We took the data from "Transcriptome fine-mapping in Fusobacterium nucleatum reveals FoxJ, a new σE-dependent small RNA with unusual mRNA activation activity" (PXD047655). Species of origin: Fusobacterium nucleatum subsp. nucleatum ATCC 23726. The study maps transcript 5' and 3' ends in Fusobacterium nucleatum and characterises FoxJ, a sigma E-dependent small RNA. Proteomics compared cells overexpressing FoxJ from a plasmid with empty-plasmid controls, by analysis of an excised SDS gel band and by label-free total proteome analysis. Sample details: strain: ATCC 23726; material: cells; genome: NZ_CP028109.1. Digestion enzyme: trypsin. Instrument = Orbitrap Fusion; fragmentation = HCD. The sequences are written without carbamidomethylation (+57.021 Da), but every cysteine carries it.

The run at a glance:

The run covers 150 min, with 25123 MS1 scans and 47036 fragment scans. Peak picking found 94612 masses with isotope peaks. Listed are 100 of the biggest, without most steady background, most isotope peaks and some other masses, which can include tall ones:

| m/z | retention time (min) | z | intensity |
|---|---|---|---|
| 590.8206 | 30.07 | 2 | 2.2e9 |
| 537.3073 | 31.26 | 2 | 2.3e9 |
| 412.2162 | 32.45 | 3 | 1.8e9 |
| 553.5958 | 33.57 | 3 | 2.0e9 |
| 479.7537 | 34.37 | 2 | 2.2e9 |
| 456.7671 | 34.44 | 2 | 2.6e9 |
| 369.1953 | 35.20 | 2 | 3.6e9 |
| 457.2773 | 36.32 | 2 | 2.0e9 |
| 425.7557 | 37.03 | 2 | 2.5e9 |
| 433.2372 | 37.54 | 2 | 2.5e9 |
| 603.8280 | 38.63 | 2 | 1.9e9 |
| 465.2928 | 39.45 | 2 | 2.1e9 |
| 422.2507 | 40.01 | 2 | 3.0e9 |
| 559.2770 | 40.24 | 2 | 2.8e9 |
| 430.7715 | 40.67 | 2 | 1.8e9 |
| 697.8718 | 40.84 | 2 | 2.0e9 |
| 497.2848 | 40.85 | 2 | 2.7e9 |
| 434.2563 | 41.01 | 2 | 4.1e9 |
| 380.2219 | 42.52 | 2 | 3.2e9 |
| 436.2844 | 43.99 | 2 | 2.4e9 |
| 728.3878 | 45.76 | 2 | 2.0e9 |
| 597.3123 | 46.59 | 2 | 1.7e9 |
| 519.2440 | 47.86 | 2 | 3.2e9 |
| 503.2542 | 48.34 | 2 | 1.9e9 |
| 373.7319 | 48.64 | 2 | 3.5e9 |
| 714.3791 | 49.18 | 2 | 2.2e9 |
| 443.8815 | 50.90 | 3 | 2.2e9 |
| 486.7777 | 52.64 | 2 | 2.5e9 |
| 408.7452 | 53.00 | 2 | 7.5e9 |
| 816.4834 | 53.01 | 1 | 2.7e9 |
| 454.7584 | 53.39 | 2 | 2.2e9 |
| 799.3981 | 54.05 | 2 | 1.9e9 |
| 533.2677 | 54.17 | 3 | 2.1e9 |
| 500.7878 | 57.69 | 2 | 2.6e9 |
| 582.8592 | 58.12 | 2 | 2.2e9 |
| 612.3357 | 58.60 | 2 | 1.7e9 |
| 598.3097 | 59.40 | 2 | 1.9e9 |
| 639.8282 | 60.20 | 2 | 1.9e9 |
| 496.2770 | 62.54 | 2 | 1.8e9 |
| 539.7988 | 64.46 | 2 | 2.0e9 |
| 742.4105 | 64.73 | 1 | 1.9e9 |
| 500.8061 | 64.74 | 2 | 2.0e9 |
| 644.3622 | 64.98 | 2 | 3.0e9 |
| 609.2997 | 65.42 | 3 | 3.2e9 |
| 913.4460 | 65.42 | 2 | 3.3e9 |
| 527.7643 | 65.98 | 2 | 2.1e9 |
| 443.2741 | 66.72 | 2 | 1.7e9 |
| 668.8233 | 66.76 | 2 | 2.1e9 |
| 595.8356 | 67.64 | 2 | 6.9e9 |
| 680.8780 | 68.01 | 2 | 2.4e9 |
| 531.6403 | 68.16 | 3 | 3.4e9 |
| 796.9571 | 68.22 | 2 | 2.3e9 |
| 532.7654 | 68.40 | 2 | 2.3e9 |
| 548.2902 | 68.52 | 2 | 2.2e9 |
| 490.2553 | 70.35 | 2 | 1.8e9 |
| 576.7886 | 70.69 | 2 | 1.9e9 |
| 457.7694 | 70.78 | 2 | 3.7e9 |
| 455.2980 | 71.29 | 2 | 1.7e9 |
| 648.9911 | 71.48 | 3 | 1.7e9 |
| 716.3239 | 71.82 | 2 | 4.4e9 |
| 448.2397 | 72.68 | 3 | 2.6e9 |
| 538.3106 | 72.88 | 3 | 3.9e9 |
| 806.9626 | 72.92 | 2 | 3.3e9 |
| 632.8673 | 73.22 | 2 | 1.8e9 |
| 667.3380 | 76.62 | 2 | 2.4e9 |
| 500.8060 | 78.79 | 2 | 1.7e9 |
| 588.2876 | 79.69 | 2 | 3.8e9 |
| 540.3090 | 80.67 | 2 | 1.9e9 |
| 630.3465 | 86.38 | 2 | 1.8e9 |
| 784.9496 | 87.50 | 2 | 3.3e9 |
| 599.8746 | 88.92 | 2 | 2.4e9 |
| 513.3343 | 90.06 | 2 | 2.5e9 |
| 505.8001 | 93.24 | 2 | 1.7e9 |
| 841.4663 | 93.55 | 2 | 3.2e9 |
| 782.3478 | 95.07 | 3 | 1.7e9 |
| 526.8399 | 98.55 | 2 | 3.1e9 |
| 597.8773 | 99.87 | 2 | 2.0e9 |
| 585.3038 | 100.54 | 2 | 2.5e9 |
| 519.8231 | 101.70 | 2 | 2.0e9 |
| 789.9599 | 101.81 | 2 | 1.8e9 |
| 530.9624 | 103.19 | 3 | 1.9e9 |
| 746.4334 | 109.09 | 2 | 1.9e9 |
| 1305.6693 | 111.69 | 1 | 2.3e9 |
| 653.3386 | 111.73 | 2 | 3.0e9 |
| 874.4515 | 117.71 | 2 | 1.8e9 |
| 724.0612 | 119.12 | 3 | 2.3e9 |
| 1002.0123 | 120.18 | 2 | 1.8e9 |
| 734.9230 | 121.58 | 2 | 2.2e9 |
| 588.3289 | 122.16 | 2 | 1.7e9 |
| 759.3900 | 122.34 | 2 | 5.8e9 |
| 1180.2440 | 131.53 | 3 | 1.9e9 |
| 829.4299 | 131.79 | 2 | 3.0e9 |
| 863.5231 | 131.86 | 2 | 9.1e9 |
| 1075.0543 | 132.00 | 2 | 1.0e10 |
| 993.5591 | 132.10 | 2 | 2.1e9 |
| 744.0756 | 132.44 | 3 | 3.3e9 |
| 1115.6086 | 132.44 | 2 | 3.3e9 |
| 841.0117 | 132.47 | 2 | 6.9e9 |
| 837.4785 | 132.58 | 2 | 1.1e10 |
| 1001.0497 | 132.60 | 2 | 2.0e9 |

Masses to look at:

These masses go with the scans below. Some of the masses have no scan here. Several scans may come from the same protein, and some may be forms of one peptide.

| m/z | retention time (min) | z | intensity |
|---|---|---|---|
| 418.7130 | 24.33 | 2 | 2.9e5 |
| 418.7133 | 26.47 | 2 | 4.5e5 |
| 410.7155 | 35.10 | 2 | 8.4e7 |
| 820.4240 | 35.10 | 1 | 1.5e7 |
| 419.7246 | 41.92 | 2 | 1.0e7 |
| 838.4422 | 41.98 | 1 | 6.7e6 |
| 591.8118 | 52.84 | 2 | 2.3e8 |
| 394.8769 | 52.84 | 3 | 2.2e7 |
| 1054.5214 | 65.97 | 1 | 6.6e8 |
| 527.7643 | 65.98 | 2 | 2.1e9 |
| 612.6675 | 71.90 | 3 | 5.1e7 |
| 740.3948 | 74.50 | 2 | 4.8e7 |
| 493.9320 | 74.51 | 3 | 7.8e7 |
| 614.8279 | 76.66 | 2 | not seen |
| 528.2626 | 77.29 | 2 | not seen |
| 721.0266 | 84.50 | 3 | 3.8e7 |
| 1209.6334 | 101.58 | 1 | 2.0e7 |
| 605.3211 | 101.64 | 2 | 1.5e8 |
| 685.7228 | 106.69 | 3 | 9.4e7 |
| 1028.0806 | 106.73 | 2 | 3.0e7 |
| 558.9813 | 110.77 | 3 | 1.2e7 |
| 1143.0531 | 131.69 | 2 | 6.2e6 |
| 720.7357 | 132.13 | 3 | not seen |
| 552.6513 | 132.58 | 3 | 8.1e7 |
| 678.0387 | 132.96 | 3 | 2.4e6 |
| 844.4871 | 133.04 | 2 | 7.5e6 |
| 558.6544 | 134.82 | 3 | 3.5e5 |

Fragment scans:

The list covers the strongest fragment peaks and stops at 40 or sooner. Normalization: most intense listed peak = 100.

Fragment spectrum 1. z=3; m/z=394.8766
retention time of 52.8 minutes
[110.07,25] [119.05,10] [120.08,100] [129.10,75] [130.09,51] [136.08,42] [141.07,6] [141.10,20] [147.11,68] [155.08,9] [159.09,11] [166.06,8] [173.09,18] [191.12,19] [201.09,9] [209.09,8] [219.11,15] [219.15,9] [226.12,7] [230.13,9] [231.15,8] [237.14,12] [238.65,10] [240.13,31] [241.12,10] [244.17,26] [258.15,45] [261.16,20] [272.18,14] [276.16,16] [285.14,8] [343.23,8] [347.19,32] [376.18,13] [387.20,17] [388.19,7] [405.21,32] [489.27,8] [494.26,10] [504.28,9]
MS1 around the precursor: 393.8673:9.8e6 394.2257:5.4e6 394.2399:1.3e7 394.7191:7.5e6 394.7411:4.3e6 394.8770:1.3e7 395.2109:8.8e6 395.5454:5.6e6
Suggested sequence: KEFVNAFAEK
Assignment confidence: almost certain
Interpreted peaks:
120.08	F immonium
129.10	y1-18
130.09	y1-17
147.11	y1
173.09	int(AE-28)
191.12	int(AF-28)
201.09	int(AE)
219.11	int(AF)
240.13	b2-18
241.12	b2-17
258.15	b2
276.16	y2
347.19	y3
387.20	b3-18
388.19	b3-17
405.21	b3
494.26	y4
504.28	b4

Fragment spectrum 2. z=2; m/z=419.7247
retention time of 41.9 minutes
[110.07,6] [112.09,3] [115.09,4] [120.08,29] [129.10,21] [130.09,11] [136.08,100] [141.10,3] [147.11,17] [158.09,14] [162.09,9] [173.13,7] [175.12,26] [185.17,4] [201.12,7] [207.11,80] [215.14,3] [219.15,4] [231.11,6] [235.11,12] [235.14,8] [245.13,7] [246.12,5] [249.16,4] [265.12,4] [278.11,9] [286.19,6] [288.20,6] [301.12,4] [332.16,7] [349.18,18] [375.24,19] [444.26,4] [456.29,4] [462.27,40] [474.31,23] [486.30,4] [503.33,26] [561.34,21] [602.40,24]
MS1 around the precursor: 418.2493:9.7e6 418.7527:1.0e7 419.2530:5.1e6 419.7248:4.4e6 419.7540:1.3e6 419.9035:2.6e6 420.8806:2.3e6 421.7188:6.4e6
Suggested sequence: GGYVLSSR
Assignment confidence: almost certain
Interpreted peaks:
112.09	R-17 immonium
136.08	Y immonium
158.09	y1-17
173.13	int(LS-28)
175.12	y1
201.12	int(LS)
245.13	y2-17
278.11	b3
332.16	y3-17
349.18	y3
444.26	y4-18
462.27	y4
561.34	y5

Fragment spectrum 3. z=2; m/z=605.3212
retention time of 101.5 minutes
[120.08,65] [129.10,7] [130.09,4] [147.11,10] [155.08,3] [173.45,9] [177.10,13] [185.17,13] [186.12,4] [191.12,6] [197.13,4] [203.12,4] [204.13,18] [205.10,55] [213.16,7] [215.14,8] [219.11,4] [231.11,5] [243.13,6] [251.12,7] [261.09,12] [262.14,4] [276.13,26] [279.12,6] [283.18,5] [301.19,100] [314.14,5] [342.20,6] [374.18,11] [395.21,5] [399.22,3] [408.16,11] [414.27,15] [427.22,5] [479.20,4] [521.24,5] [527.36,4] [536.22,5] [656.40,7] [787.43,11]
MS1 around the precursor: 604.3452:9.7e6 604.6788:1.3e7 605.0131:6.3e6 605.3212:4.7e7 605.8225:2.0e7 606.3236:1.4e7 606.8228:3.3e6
Suggested sequence: FGAFMEILPGK
Assignment confidence: almost certain
Interpreted peaks:
120.08	F immonium
129.10	y1-18
130.09	y1-17
147.11	y1
155.08	int(PG)
177.10	a2
186.12	y2-18
191.12	int(AF-28)
204.13	y2
205.10	b2
215.14	int(EI-28)
219.11	int(AF)
243.13	int(EI)
251.12	int(FM-28)
261.09	int(ME)
276.13	b3
279.12	int(FM)
283.18	y3-18
301.19	y3
374.18	int(MEI)
408.16	int(FME)
414.27	y4
479.20	int(AFME)
521.24	int(FMEI)
527.36	y5
656.40	y6

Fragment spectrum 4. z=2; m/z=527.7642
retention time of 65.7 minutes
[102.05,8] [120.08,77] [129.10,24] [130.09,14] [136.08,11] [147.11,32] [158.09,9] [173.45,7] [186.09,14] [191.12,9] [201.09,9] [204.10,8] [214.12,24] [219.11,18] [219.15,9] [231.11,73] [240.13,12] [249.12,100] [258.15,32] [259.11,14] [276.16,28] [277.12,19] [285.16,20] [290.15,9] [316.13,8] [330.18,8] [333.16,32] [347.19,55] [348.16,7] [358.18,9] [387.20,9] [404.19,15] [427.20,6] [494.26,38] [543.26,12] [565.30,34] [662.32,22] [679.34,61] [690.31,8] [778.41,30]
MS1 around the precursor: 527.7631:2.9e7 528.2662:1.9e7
Against scan 1, this peptide measures about 128.09 Da lighter. The peaks in common include scan 1's y1, y2, y3 and y4. Moved by the same mass: scan 1's b3 to 277.12 (b2 here).
Suggested sequence: EFVNAFAEK
Assignment confidence: almost certain
Interpreted peaks:
102.05	a1
120.08	F immonium
129.10	y1-18
130.09	y1-17
147.11	y1
158.09	int(NA-28)
186.09	int(NA)
191.12	int(AF-28)
201.09	int(AE)
214.12	int(VN)
219.11	int(AF)
249.12	a2
258.15	y2-18
259.11	b2-18
276.16	y2
277.12	b2
285.16	int(VNA)
290.15	int(AFA)
333.16	int(NAF)
347.19	y3
348.16	int(FAE)
358.18	b3-18
404.19	int(NAFA)
494.26	y4
543.26	b5-18
565.30	y5
662.32	y6-17
679.34	y6
778.41	y7

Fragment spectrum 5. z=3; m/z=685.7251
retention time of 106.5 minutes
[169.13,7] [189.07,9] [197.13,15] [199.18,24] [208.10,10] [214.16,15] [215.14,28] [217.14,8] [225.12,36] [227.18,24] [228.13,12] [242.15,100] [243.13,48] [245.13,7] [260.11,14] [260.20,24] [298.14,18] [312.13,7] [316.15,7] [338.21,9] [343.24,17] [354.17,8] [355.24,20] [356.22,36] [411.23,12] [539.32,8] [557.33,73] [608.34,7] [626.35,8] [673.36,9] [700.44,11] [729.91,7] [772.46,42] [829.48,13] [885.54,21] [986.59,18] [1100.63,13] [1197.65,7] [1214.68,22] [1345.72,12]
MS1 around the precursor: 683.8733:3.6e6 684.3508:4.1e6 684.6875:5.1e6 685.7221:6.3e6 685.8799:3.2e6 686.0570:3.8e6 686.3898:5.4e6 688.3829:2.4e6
Suggested sequence: IQILELMNNTISKPAELK
Assignment confidence: almost certain
Interpreted peaks:
197.13	int(TI-18)
199.18	int(IL-28)
214.16	a2
215.14	int(TI)
217.14	int(LM-28)
225.12	b2-17
227.18	int(IL)
242.15	b2
243.13	int(LE)
245.13	int(LM)
260.20	y2
298.14	int(PAE)
338.21	b3-17
355.24	b3
356.22	int(ILE)
411.23	int(PAEL)
539.32	y5-18
557.33	y5
673.36	y12^2
729.91	y13^2
772.46	y7
885.54	y8
986.59	y9
1100.63	y10
1197.65	y11-17
1214.68	y11
1345.72	y12

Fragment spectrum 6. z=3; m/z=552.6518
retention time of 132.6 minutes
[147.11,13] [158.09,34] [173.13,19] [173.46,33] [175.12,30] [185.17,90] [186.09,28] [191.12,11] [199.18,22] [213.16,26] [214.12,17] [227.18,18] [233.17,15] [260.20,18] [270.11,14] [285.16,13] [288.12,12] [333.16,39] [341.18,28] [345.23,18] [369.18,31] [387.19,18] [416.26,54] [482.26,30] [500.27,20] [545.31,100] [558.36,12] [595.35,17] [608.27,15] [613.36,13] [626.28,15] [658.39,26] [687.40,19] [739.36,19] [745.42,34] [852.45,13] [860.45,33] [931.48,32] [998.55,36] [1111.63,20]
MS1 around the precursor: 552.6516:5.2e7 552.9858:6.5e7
Suggested sequence: LVNAFLET(-18.01)VENALLK
Assignment confidence: about even
Lower-ranked matches: LVNAFLE(-18.01)TVENALLK (less likely)
These differ only in where the modification sits.
Interpreted peaks (best match):
147.11	y1
185.17	a2
213.16	b2
260.20	y2
285.16	int(VNA)
333.16	int(NAF)
545.31	b5
558.36	y5
658.39	b6
687.40	y6
998.55	y9
1111.63	y10

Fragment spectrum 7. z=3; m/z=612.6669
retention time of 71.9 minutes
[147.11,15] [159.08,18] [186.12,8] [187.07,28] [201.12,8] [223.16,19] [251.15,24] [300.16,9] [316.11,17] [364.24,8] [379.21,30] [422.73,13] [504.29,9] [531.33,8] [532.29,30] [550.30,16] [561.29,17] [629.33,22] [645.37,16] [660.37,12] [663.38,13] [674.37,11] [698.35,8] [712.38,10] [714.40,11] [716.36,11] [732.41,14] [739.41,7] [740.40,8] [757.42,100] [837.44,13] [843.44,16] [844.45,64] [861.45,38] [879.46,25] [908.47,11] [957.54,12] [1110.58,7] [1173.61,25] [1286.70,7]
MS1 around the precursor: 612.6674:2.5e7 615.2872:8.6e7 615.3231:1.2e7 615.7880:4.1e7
Suggested sequence: EGLLHISEISPERVEK
Assignment confidence: almost certain
Interpreted peaks:
147.11	y1
159.08	a2
187.07	b2
201.12	int(IS)
223.16	int(LH-28)
251.15	int(LH)
300.16	b3
364.24	int(LLH)
379.21	y6^2
422.73	y7^2
531.33	y4
532.29	b5-18
550.30	b5
645.37	b6-18
660.37	y5
663.38	b6
712.38	y12^2
732.41	b7-18
739.41	y6-18
740.40	y6-17
757.42	y6
844.45	y7
861.45	b8-18
879.46	b8
957.54	y8
1173.61	y10
1286.70	y11

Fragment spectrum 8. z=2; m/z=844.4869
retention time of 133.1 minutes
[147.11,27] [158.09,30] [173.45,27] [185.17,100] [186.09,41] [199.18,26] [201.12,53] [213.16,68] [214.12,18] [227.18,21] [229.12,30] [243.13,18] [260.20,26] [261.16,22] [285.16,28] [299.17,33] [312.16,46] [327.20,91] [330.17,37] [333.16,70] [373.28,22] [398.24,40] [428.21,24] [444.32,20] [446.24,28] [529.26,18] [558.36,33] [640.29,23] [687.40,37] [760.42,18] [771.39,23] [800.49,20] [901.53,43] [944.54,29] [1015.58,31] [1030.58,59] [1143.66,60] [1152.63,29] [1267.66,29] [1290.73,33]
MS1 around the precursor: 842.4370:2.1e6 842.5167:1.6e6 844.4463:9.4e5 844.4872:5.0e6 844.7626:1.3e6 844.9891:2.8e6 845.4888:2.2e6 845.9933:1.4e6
Suggested sequence: LVNAFLETVE(+14.02)NALLK
Assignment confidence: less likely
Interpreted peaks:
147.11	y1
158.09	int(NA-28)
185.17	a2
186.09	int(NA)
199.18	int(LL-28)
201.12	int(TV)
213.16	b2
214.12	int(VN)
227.18	int(LL)
243.13	int(LE)
260.20	y2
261.16	int(FL)
285.16	int(VNA)
299.17	int(NAL)
312.16	int(ETV-18)
327.20	b3
330.17	int(ETV)
333.16	int(NAF)
373.28	y3
398.24	b4
428.21	int(VE(+14.02)NA)
444.32	y4
446.24	int(NAFL)
558.36	y5
800.49	y7
901.53	y8
1030.58	y9
1143.66	y10
1290.73	y11

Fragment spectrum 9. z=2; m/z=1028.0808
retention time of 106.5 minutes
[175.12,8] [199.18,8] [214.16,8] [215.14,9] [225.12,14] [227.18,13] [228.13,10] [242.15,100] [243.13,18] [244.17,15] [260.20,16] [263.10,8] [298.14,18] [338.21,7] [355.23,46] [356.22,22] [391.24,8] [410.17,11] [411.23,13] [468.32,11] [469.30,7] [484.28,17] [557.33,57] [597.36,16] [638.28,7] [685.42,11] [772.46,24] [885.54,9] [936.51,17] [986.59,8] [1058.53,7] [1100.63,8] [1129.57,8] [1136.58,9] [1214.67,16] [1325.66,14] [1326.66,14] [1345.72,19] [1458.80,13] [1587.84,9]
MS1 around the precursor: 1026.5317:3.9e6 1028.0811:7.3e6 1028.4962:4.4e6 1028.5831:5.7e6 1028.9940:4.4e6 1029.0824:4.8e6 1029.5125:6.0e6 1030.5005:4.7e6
The same neutral mass as scan 5, in a different charge state and at about the same time. The peaks in common include that scan's y2, y5, y7, y8, y9, y10, y11 and y12.
Suggested sequence: IQILELMNNTISKPAELK
Assignment confidence: almost certain
Interpreted peaks:
199.18	int(IL-28)
214.16	a2
215.14	int(TI)
225.12	b2-17
227.18	int(IL)
242.15	b2
243.13	int(LE)
260.20	y2
298.14	int(PAE)
338.21	b3-17
355.23	b3
356.22	int(ILE)
411.23	int(PAEL)
468.32	b4
469.30	int(ILEL)
484.28	int(QILE)
557.33	y5
597.36	b5
685.42	y6
772.46	y7
885.54	y8
986.59	y9
1100.63	y10
1214.67	y11
1345.72	y12
1458.80	y13
1587.84	y14

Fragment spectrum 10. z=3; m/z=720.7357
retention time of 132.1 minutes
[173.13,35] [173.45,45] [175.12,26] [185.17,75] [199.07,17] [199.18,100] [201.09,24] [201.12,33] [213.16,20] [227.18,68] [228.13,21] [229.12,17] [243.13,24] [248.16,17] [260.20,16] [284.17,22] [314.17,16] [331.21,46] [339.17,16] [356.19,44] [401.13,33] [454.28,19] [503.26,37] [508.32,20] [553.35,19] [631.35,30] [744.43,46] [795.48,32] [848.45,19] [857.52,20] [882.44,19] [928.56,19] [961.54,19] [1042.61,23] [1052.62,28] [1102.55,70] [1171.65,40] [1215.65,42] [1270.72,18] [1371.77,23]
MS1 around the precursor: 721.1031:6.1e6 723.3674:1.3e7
Suggested sequence: KVTTSSPFLIENVLDDLIR
Assignment confidence: highly likely
Lower-ranked matches: LVNAFLETVEDALLKGDGVR picked at isotope +1 (less likely)
The fragments do not clearly separate these candidates.
Interpreted peaks (best match):
175.12	y1
631.35	y5
744.43	y6
848.45	b8
961.54	b9
Probably mixed in: LVNAFLETVENALLKGDGVR, 3+, precursor 720.07. Ions: b2 213.16, y3 331.21, y5 503.26, y8 857.52, y9 928.56, y10 1042.61, y11 1171.65, y12 1270.72, y13 1371.77

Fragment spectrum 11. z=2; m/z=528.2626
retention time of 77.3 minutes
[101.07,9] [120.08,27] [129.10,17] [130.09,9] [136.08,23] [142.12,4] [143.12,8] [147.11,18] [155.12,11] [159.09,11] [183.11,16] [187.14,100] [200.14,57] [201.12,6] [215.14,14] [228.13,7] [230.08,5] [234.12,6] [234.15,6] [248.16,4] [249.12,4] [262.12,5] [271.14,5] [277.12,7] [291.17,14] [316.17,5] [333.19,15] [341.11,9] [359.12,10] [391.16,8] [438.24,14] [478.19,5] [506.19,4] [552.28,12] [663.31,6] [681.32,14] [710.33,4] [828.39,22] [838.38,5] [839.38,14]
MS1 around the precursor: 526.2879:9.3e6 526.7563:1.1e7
Suggested sequence: NLFENFGSK
Assignment confidence: almost certain
Interpreted peaks:
120.08	F immonium
129.10	y1-18
130.09	y1-17
147.11	y1
200.14	a2
228.13	b2
234.15	y2
291.17	y3
391.16	int(FEN)
438.24	y4
552.28	y5
663.31	y6-18
681.32	y6
828.39	y7

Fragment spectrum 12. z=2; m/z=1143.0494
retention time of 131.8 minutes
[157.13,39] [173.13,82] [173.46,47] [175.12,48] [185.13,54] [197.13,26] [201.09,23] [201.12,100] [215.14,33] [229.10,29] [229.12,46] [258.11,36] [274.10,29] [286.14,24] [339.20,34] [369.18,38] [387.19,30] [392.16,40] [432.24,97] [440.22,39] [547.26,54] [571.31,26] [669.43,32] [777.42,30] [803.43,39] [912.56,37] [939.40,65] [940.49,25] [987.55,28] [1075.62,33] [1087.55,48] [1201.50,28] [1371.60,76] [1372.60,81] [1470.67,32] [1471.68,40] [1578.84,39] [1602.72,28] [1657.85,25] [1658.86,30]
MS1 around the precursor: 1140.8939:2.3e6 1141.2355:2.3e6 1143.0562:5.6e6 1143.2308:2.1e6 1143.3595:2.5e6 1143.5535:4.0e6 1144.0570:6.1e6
Suggested sequence: no confident match

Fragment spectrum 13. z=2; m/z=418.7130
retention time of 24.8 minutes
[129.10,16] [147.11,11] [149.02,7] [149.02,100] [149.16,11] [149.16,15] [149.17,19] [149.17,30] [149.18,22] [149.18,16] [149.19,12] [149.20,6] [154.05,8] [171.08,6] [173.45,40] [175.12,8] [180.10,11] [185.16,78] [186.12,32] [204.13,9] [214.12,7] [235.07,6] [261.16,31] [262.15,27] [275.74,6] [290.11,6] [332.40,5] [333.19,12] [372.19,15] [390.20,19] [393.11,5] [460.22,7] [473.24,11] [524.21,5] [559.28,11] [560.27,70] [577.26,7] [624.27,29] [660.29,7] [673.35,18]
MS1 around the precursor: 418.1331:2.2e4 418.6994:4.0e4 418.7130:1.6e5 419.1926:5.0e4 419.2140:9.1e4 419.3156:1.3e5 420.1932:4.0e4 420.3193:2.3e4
Suggested sequence: VISM(+15.99)EGGK
Assignment confidence: almost certain
Interpreted peaks:
129.10	y1-18
147.11	y1
185.16	a2
186.12	y2-18
204.13	y2
261.16	y3
372.19	y4-18
390.20	y4
473.24	y5-64
560.27	y6-64
624.27	y6
673.35	y7-64

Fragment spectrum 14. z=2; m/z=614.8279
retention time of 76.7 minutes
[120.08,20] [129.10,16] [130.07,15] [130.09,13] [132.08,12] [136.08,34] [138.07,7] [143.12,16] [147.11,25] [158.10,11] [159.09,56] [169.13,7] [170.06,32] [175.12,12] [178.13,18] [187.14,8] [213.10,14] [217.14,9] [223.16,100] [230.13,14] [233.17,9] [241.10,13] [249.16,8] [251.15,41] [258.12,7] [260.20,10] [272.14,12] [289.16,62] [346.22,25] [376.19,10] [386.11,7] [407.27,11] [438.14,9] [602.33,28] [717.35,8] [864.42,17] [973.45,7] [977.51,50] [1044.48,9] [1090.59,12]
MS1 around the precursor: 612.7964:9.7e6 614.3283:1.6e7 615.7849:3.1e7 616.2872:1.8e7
Suggested sequence: no confident match
Some peaks fit a peptide that may have been co-isolated: HILFDVVDNR, 2+, precursor 614.33. Ions: y1 175.12, b2 251.15, y2 289.16, y5 602.33, y6 717.35, y7 864.42, y8 977.51, y9 1090.59

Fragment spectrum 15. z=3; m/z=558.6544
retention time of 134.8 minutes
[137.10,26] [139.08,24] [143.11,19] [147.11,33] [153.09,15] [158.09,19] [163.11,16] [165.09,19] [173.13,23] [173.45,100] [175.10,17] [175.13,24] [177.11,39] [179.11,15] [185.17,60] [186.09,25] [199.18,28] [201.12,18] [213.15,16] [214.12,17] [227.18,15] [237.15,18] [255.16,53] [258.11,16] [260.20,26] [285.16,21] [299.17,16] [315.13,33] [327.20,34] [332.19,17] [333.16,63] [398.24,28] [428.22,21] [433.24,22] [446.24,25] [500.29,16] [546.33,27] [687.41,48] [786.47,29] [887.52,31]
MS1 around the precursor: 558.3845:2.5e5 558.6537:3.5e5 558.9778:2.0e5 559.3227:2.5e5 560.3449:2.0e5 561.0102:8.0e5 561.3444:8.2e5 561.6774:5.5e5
Suggested sequence: LVNAFLETVENALLK
Assignment confidence: almost certain
Interpreted peaks:
147.11	y1
185.17	a2
260.20	y2
285.16	int(VNA)
299.17	int(NAL)
315.13	int(ENA)
327.20	b3
333.16	int(NAF)
398.24	b4
428.22	int(ENAL)
446.24	int(NAFL)
687.41	y6
786.47	y7
887.52	y8

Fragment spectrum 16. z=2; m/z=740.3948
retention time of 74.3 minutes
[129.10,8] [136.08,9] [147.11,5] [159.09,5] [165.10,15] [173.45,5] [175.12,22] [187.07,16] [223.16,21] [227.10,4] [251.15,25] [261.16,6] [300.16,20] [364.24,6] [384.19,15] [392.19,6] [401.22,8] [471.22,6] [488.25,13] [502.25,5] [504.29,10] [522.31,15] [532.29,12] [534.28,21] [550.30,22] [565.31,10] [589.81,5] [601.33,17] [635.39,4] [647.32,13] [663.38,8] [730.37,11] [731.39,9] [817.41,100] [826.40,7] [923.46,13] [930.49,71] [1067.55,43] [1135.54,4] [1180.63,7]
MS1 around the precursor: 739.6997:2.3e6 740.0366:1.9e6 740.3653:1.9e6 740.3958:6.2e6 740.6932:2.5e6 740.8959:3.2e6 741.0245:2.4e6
Compared with scan 7, the neutral mass is about 356.20 Da lighter. Shared peaks include scan 7's b2, b3, b5 and b6. Moved by the same mass: scan 7's y4 to 175.12 (y1 here), y6 to 401.22 (y3 here), y7 to 488.25 (y4 here), y8 to 601.33 (y5 here), y10 to 817.41 (y7 here).
Suggested sequence: EGLLHISEISPER
Assignment confidence: almost certain
Interpreted peaks:
175.12	y1
187.07	b2
223.16	int(LH-28)
227.10	int(PE)
251.15	int(LH)
300.16	b3
364.24	int(LLH)
384.19	y3-17
401.22	y3
471.22	y4-17
488.25	y4
522.31	a5
532.29	b5-18
534.28	y9^2
550.30	b5
601.33	y5
635.39	a6
663.38	b6
730.37	y6
731.39	prec-18^2
817.41	y7
930.49	y8
1067.55	y9
1180.63	y10

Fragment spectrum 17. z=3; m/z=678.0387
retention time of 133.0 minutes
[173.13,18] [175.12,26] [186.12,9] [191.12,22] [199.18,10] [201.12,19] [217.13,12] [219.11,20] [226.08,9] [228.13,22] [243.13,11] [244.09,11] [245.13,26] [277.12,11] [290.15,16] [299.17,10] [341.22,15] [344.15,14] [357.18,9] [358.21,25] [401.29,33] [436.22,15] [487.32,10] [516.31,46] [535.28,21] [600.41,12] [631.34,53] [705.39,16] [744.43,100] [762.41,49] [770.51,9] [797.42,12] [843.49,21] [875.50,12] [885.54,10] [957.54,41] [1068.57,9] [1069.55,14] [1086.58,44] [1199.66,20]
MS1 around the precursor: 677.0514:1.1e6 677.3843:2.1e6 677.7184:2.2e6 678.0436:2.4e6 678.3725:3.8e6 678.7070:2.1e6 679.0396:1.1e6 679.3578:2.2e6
Relative to scan 10, this peptide measures about 128.09 Da lighter. The peaks in common include that scan's y1, y5 and y6.
Suggested sequence: VTTSSPFLIENVLDDLIR
Assignment confidence: almost certain
Interpreted peaks:
173.13	a2
175.12	y1
201.12	b2
217.13	int(PF-28)
226.08	int(EN-18)
243.13	int(IE)
244.09	int(EN)
245.13	int(PF)
344.15	int(LDD)
357.18	int(IEN)
358.21	int(PFL)
401.29	y3
516.31	y4
535.28	y9-17^2
631.34	y5
744.43	y6
843.49	y7
957.54	y8
1068.57	y9-18
1069.55	y9-17
1086.58	y9
1199.66	y10

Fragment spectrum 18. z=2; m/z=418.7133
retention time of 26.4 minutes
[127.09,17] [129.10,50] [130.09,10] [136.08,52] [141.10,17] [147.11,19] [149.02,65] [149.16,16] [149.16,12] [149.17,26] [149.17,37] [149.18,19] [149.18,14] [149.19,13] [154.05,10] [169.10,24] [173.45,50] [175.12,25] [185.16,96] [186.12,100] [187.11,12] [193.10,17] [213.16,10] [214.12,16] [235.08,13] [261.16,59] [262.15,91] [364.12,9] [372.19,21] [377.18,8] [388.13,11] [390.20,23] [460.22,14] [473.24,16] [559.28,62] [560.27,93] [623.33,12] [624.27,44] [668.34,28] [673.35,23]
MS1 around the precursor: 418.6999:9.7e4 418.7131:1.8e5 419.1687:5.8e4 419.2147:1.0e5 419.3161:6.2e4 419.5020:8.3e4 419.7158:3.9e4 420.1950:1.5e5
The same precursor as scan 13, but 2 min later. Shared peaks include scan 13's y1, y3, y4 and y6.
Suggested sequence: VISM(+15.99)EGGK
Assignment confidence: almost certain
Interpreted peaks:
129.10	y1-18
130.09	y1-17
147.11	y1
185.16	a2
186.12	y2-18
187.11	y2-17
213.16	b2
261.16	y3
364.12	int(SM(+15.99)E)
372.19	y4-18
390.20	y4
473.24	y5-64
560.27	y6-64
624.27	y6
673.35	y7-64

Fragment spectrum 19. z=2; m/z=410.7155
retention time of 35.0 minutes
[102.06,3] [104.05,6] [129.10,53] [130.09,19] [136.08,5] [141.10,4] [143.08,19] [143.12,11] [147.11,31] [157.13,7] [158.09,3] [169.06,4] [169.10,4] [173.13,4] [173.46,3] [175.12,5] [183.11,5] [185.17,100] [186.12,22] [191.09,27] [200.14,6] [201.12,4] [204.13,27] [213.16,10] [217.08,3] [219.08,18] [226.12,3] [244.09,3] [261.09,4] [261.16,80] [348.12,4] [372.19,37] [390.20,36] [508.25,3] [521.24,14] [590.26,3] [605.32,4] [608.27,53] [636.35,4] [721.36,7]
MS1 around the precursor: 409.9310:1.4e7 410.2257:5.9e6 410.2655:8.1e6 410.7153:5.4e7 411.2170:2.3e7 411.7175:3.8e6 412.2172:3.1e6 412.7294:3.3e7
Compared with scan 13, this peptide measures about 16.00 Da lighter. Recurring here: scan 13's y1, y2, y3 and y4. Shifted by that mass: scan 13's y6 to 608.27.
Suggested sequence: VISMEGGK
Assignment confidence: almost certain
Interpreted peaks:
102.06	E immonium
104.05	M immonium
129.10	y1-18
130.09	y1-17
147.11	y1
173.13	int(IS-28)
183.11	int(IS-18)
185.17	a2
186.12	y2-18
191.09	int(SM-28)
201.12	int(IS)
204.13	y2
213.16	b2
219.08	int(SM)
244.09	int(EGG)
261.09	int(ME)
261.16	y3
348.12	int(SME)
372.19	y4-18
390.20	y4
521.24	y5
590.26	y6-18
608.27	y6
721.36	y7

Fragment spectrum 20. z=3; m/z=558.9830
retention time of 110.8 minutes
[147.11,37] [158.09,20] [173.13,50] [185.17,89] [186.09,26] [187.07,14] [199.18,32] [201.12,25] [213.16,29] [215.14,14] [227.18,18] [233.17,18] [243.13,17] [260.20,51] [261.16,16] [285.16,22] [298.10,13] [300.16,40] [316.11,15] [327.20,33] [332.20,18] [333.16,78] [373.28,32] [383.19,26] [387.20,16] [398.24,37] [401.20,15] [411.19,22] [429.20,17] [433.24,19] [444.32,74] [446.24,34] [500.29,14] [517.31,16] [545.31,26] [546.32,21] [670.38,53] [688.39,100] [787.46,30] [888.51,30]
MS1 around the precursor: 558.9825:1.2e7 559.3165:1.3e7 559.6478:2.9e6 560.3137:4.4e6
Suggested sequence: LVNAFLETVEDALLK
Assignment confidence: almost certain
Interpreted peaks:
147.11	y1
158.09	int(NA-28)
173.13	int(TV-28)
185.17	a2
186.09	int(NA)
187.07	int(DA)
199.18	int(LL-28)
201.12	int(TV)
213.16	b2
215.14	int(LE-28)
227.18	int(LL)
233.17	int(FL-28)
243.13	int(LE)
260.20	y2
261.16	int(FL)
285.16	int(VNA)
298.10	int(EDA-18)
300.16	int(DAL)
316.11	int(EDA)
327.20	b3
332.20	int(AFL)
333.16	int(NAF)
373.28	y3
398.24	b4
429.20	int(EDAL)
444.32	y4
446.24	int(NAFL)
517.31	a5
545.31	b5
670.38	y6-18
688.39	y6
787.46	y7
888.51	y8

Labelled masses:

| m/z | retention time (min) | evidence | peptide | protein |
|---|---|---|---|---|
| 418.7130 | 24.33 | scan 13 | VISM(+15.99)EGGK | pnp |
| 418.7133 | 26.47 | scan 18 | VISM(+15.99)EGGK | pnp |
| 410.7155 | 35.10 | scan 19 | VISMEGGK | pnp |
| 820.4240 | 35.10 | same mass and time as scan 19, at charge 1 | VISMEGGK | pnp |
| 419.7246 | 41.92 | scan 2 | GGYVLSSR | rbn |
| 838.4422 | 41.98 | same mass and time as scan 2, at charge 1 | GGYVLSSR | rbn |
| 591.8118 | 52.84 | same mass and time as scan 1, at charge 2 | KEFVNAFAEK | hupA |
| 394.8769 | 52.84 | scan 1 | KEFVNAFAEK | hupA |
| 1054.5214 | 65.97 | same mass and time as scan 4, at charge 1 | EFVNAFAEK | hupA |
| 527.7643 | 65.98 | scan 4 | EFVNAFAEK | hupA |
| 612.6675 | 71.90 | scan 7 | EGLLHISEISPERVEK | pnp |
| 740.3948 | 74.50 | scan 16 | EGLLHISEISPER | pnp |
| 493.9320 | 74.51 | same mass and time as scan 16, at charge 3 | EGLLHISEISPER | pnp |
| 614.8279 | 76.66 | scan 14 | not assigned | - |
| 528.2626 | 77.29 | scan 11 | NLFENFGSK | rbn |
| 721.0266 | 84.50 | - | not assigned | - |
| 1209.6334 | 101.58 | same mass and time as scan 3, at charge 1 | FGAFMEILPGK | pnp |
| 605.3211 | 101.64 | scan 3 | FGAFMEILPGK | pnp |
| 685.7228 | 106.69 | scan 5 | IQILELMNNTISKPAELK | pnp |
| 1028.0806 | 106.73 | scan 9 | IQILELMNNTISKPAELK | pnp |
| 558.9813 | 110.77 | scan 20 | LVNAFLETVEDALLK | hupA (or a close relative) |
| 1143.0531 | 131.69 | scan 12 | not assigned | - |
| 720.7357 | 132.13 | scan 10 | KVTTSSPFLIENVLDDLIR | rbn |
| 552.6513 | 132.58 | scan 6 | LVNAFLET(-18.01)VENALLK (site uncertain) | hupA |
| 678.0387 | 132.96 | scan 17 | VTTSSPFLIENVLDDLIR | rbn |
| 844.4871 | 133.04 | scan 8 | LVNAFLETVE(+14.02)NALLK (only a guess) | hupA, if the peptide is right |
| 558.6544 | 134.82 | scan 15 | LVNAFLETVENALLK | hupA |

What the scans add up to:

- Scans 1, 4, 6, 15 and 20: 4 peptides of DNA-binding protein HU 1 (hupA, D5RAC4). These scans cover residues 4-13 and 24-38 of its 102 residues. 1 of the peptides could also come from a close relative. Scan 8 may belong here too.
- Scans 2, 10, 11 and 17: 4 peptides of YihY family protein (rbn, D5RCE2). These scans cover residues 3-11 and 322-348 of its 416 residues.
- Scans 3, 5, 7, 9, 13, 16, 18 and 19: 5 peptides of Polyribonucleotide nucleotidyltransferase (pnp, Q8RIA1). These scans cover residues 544-561, 647-673 and 688-695 of its 703 residues.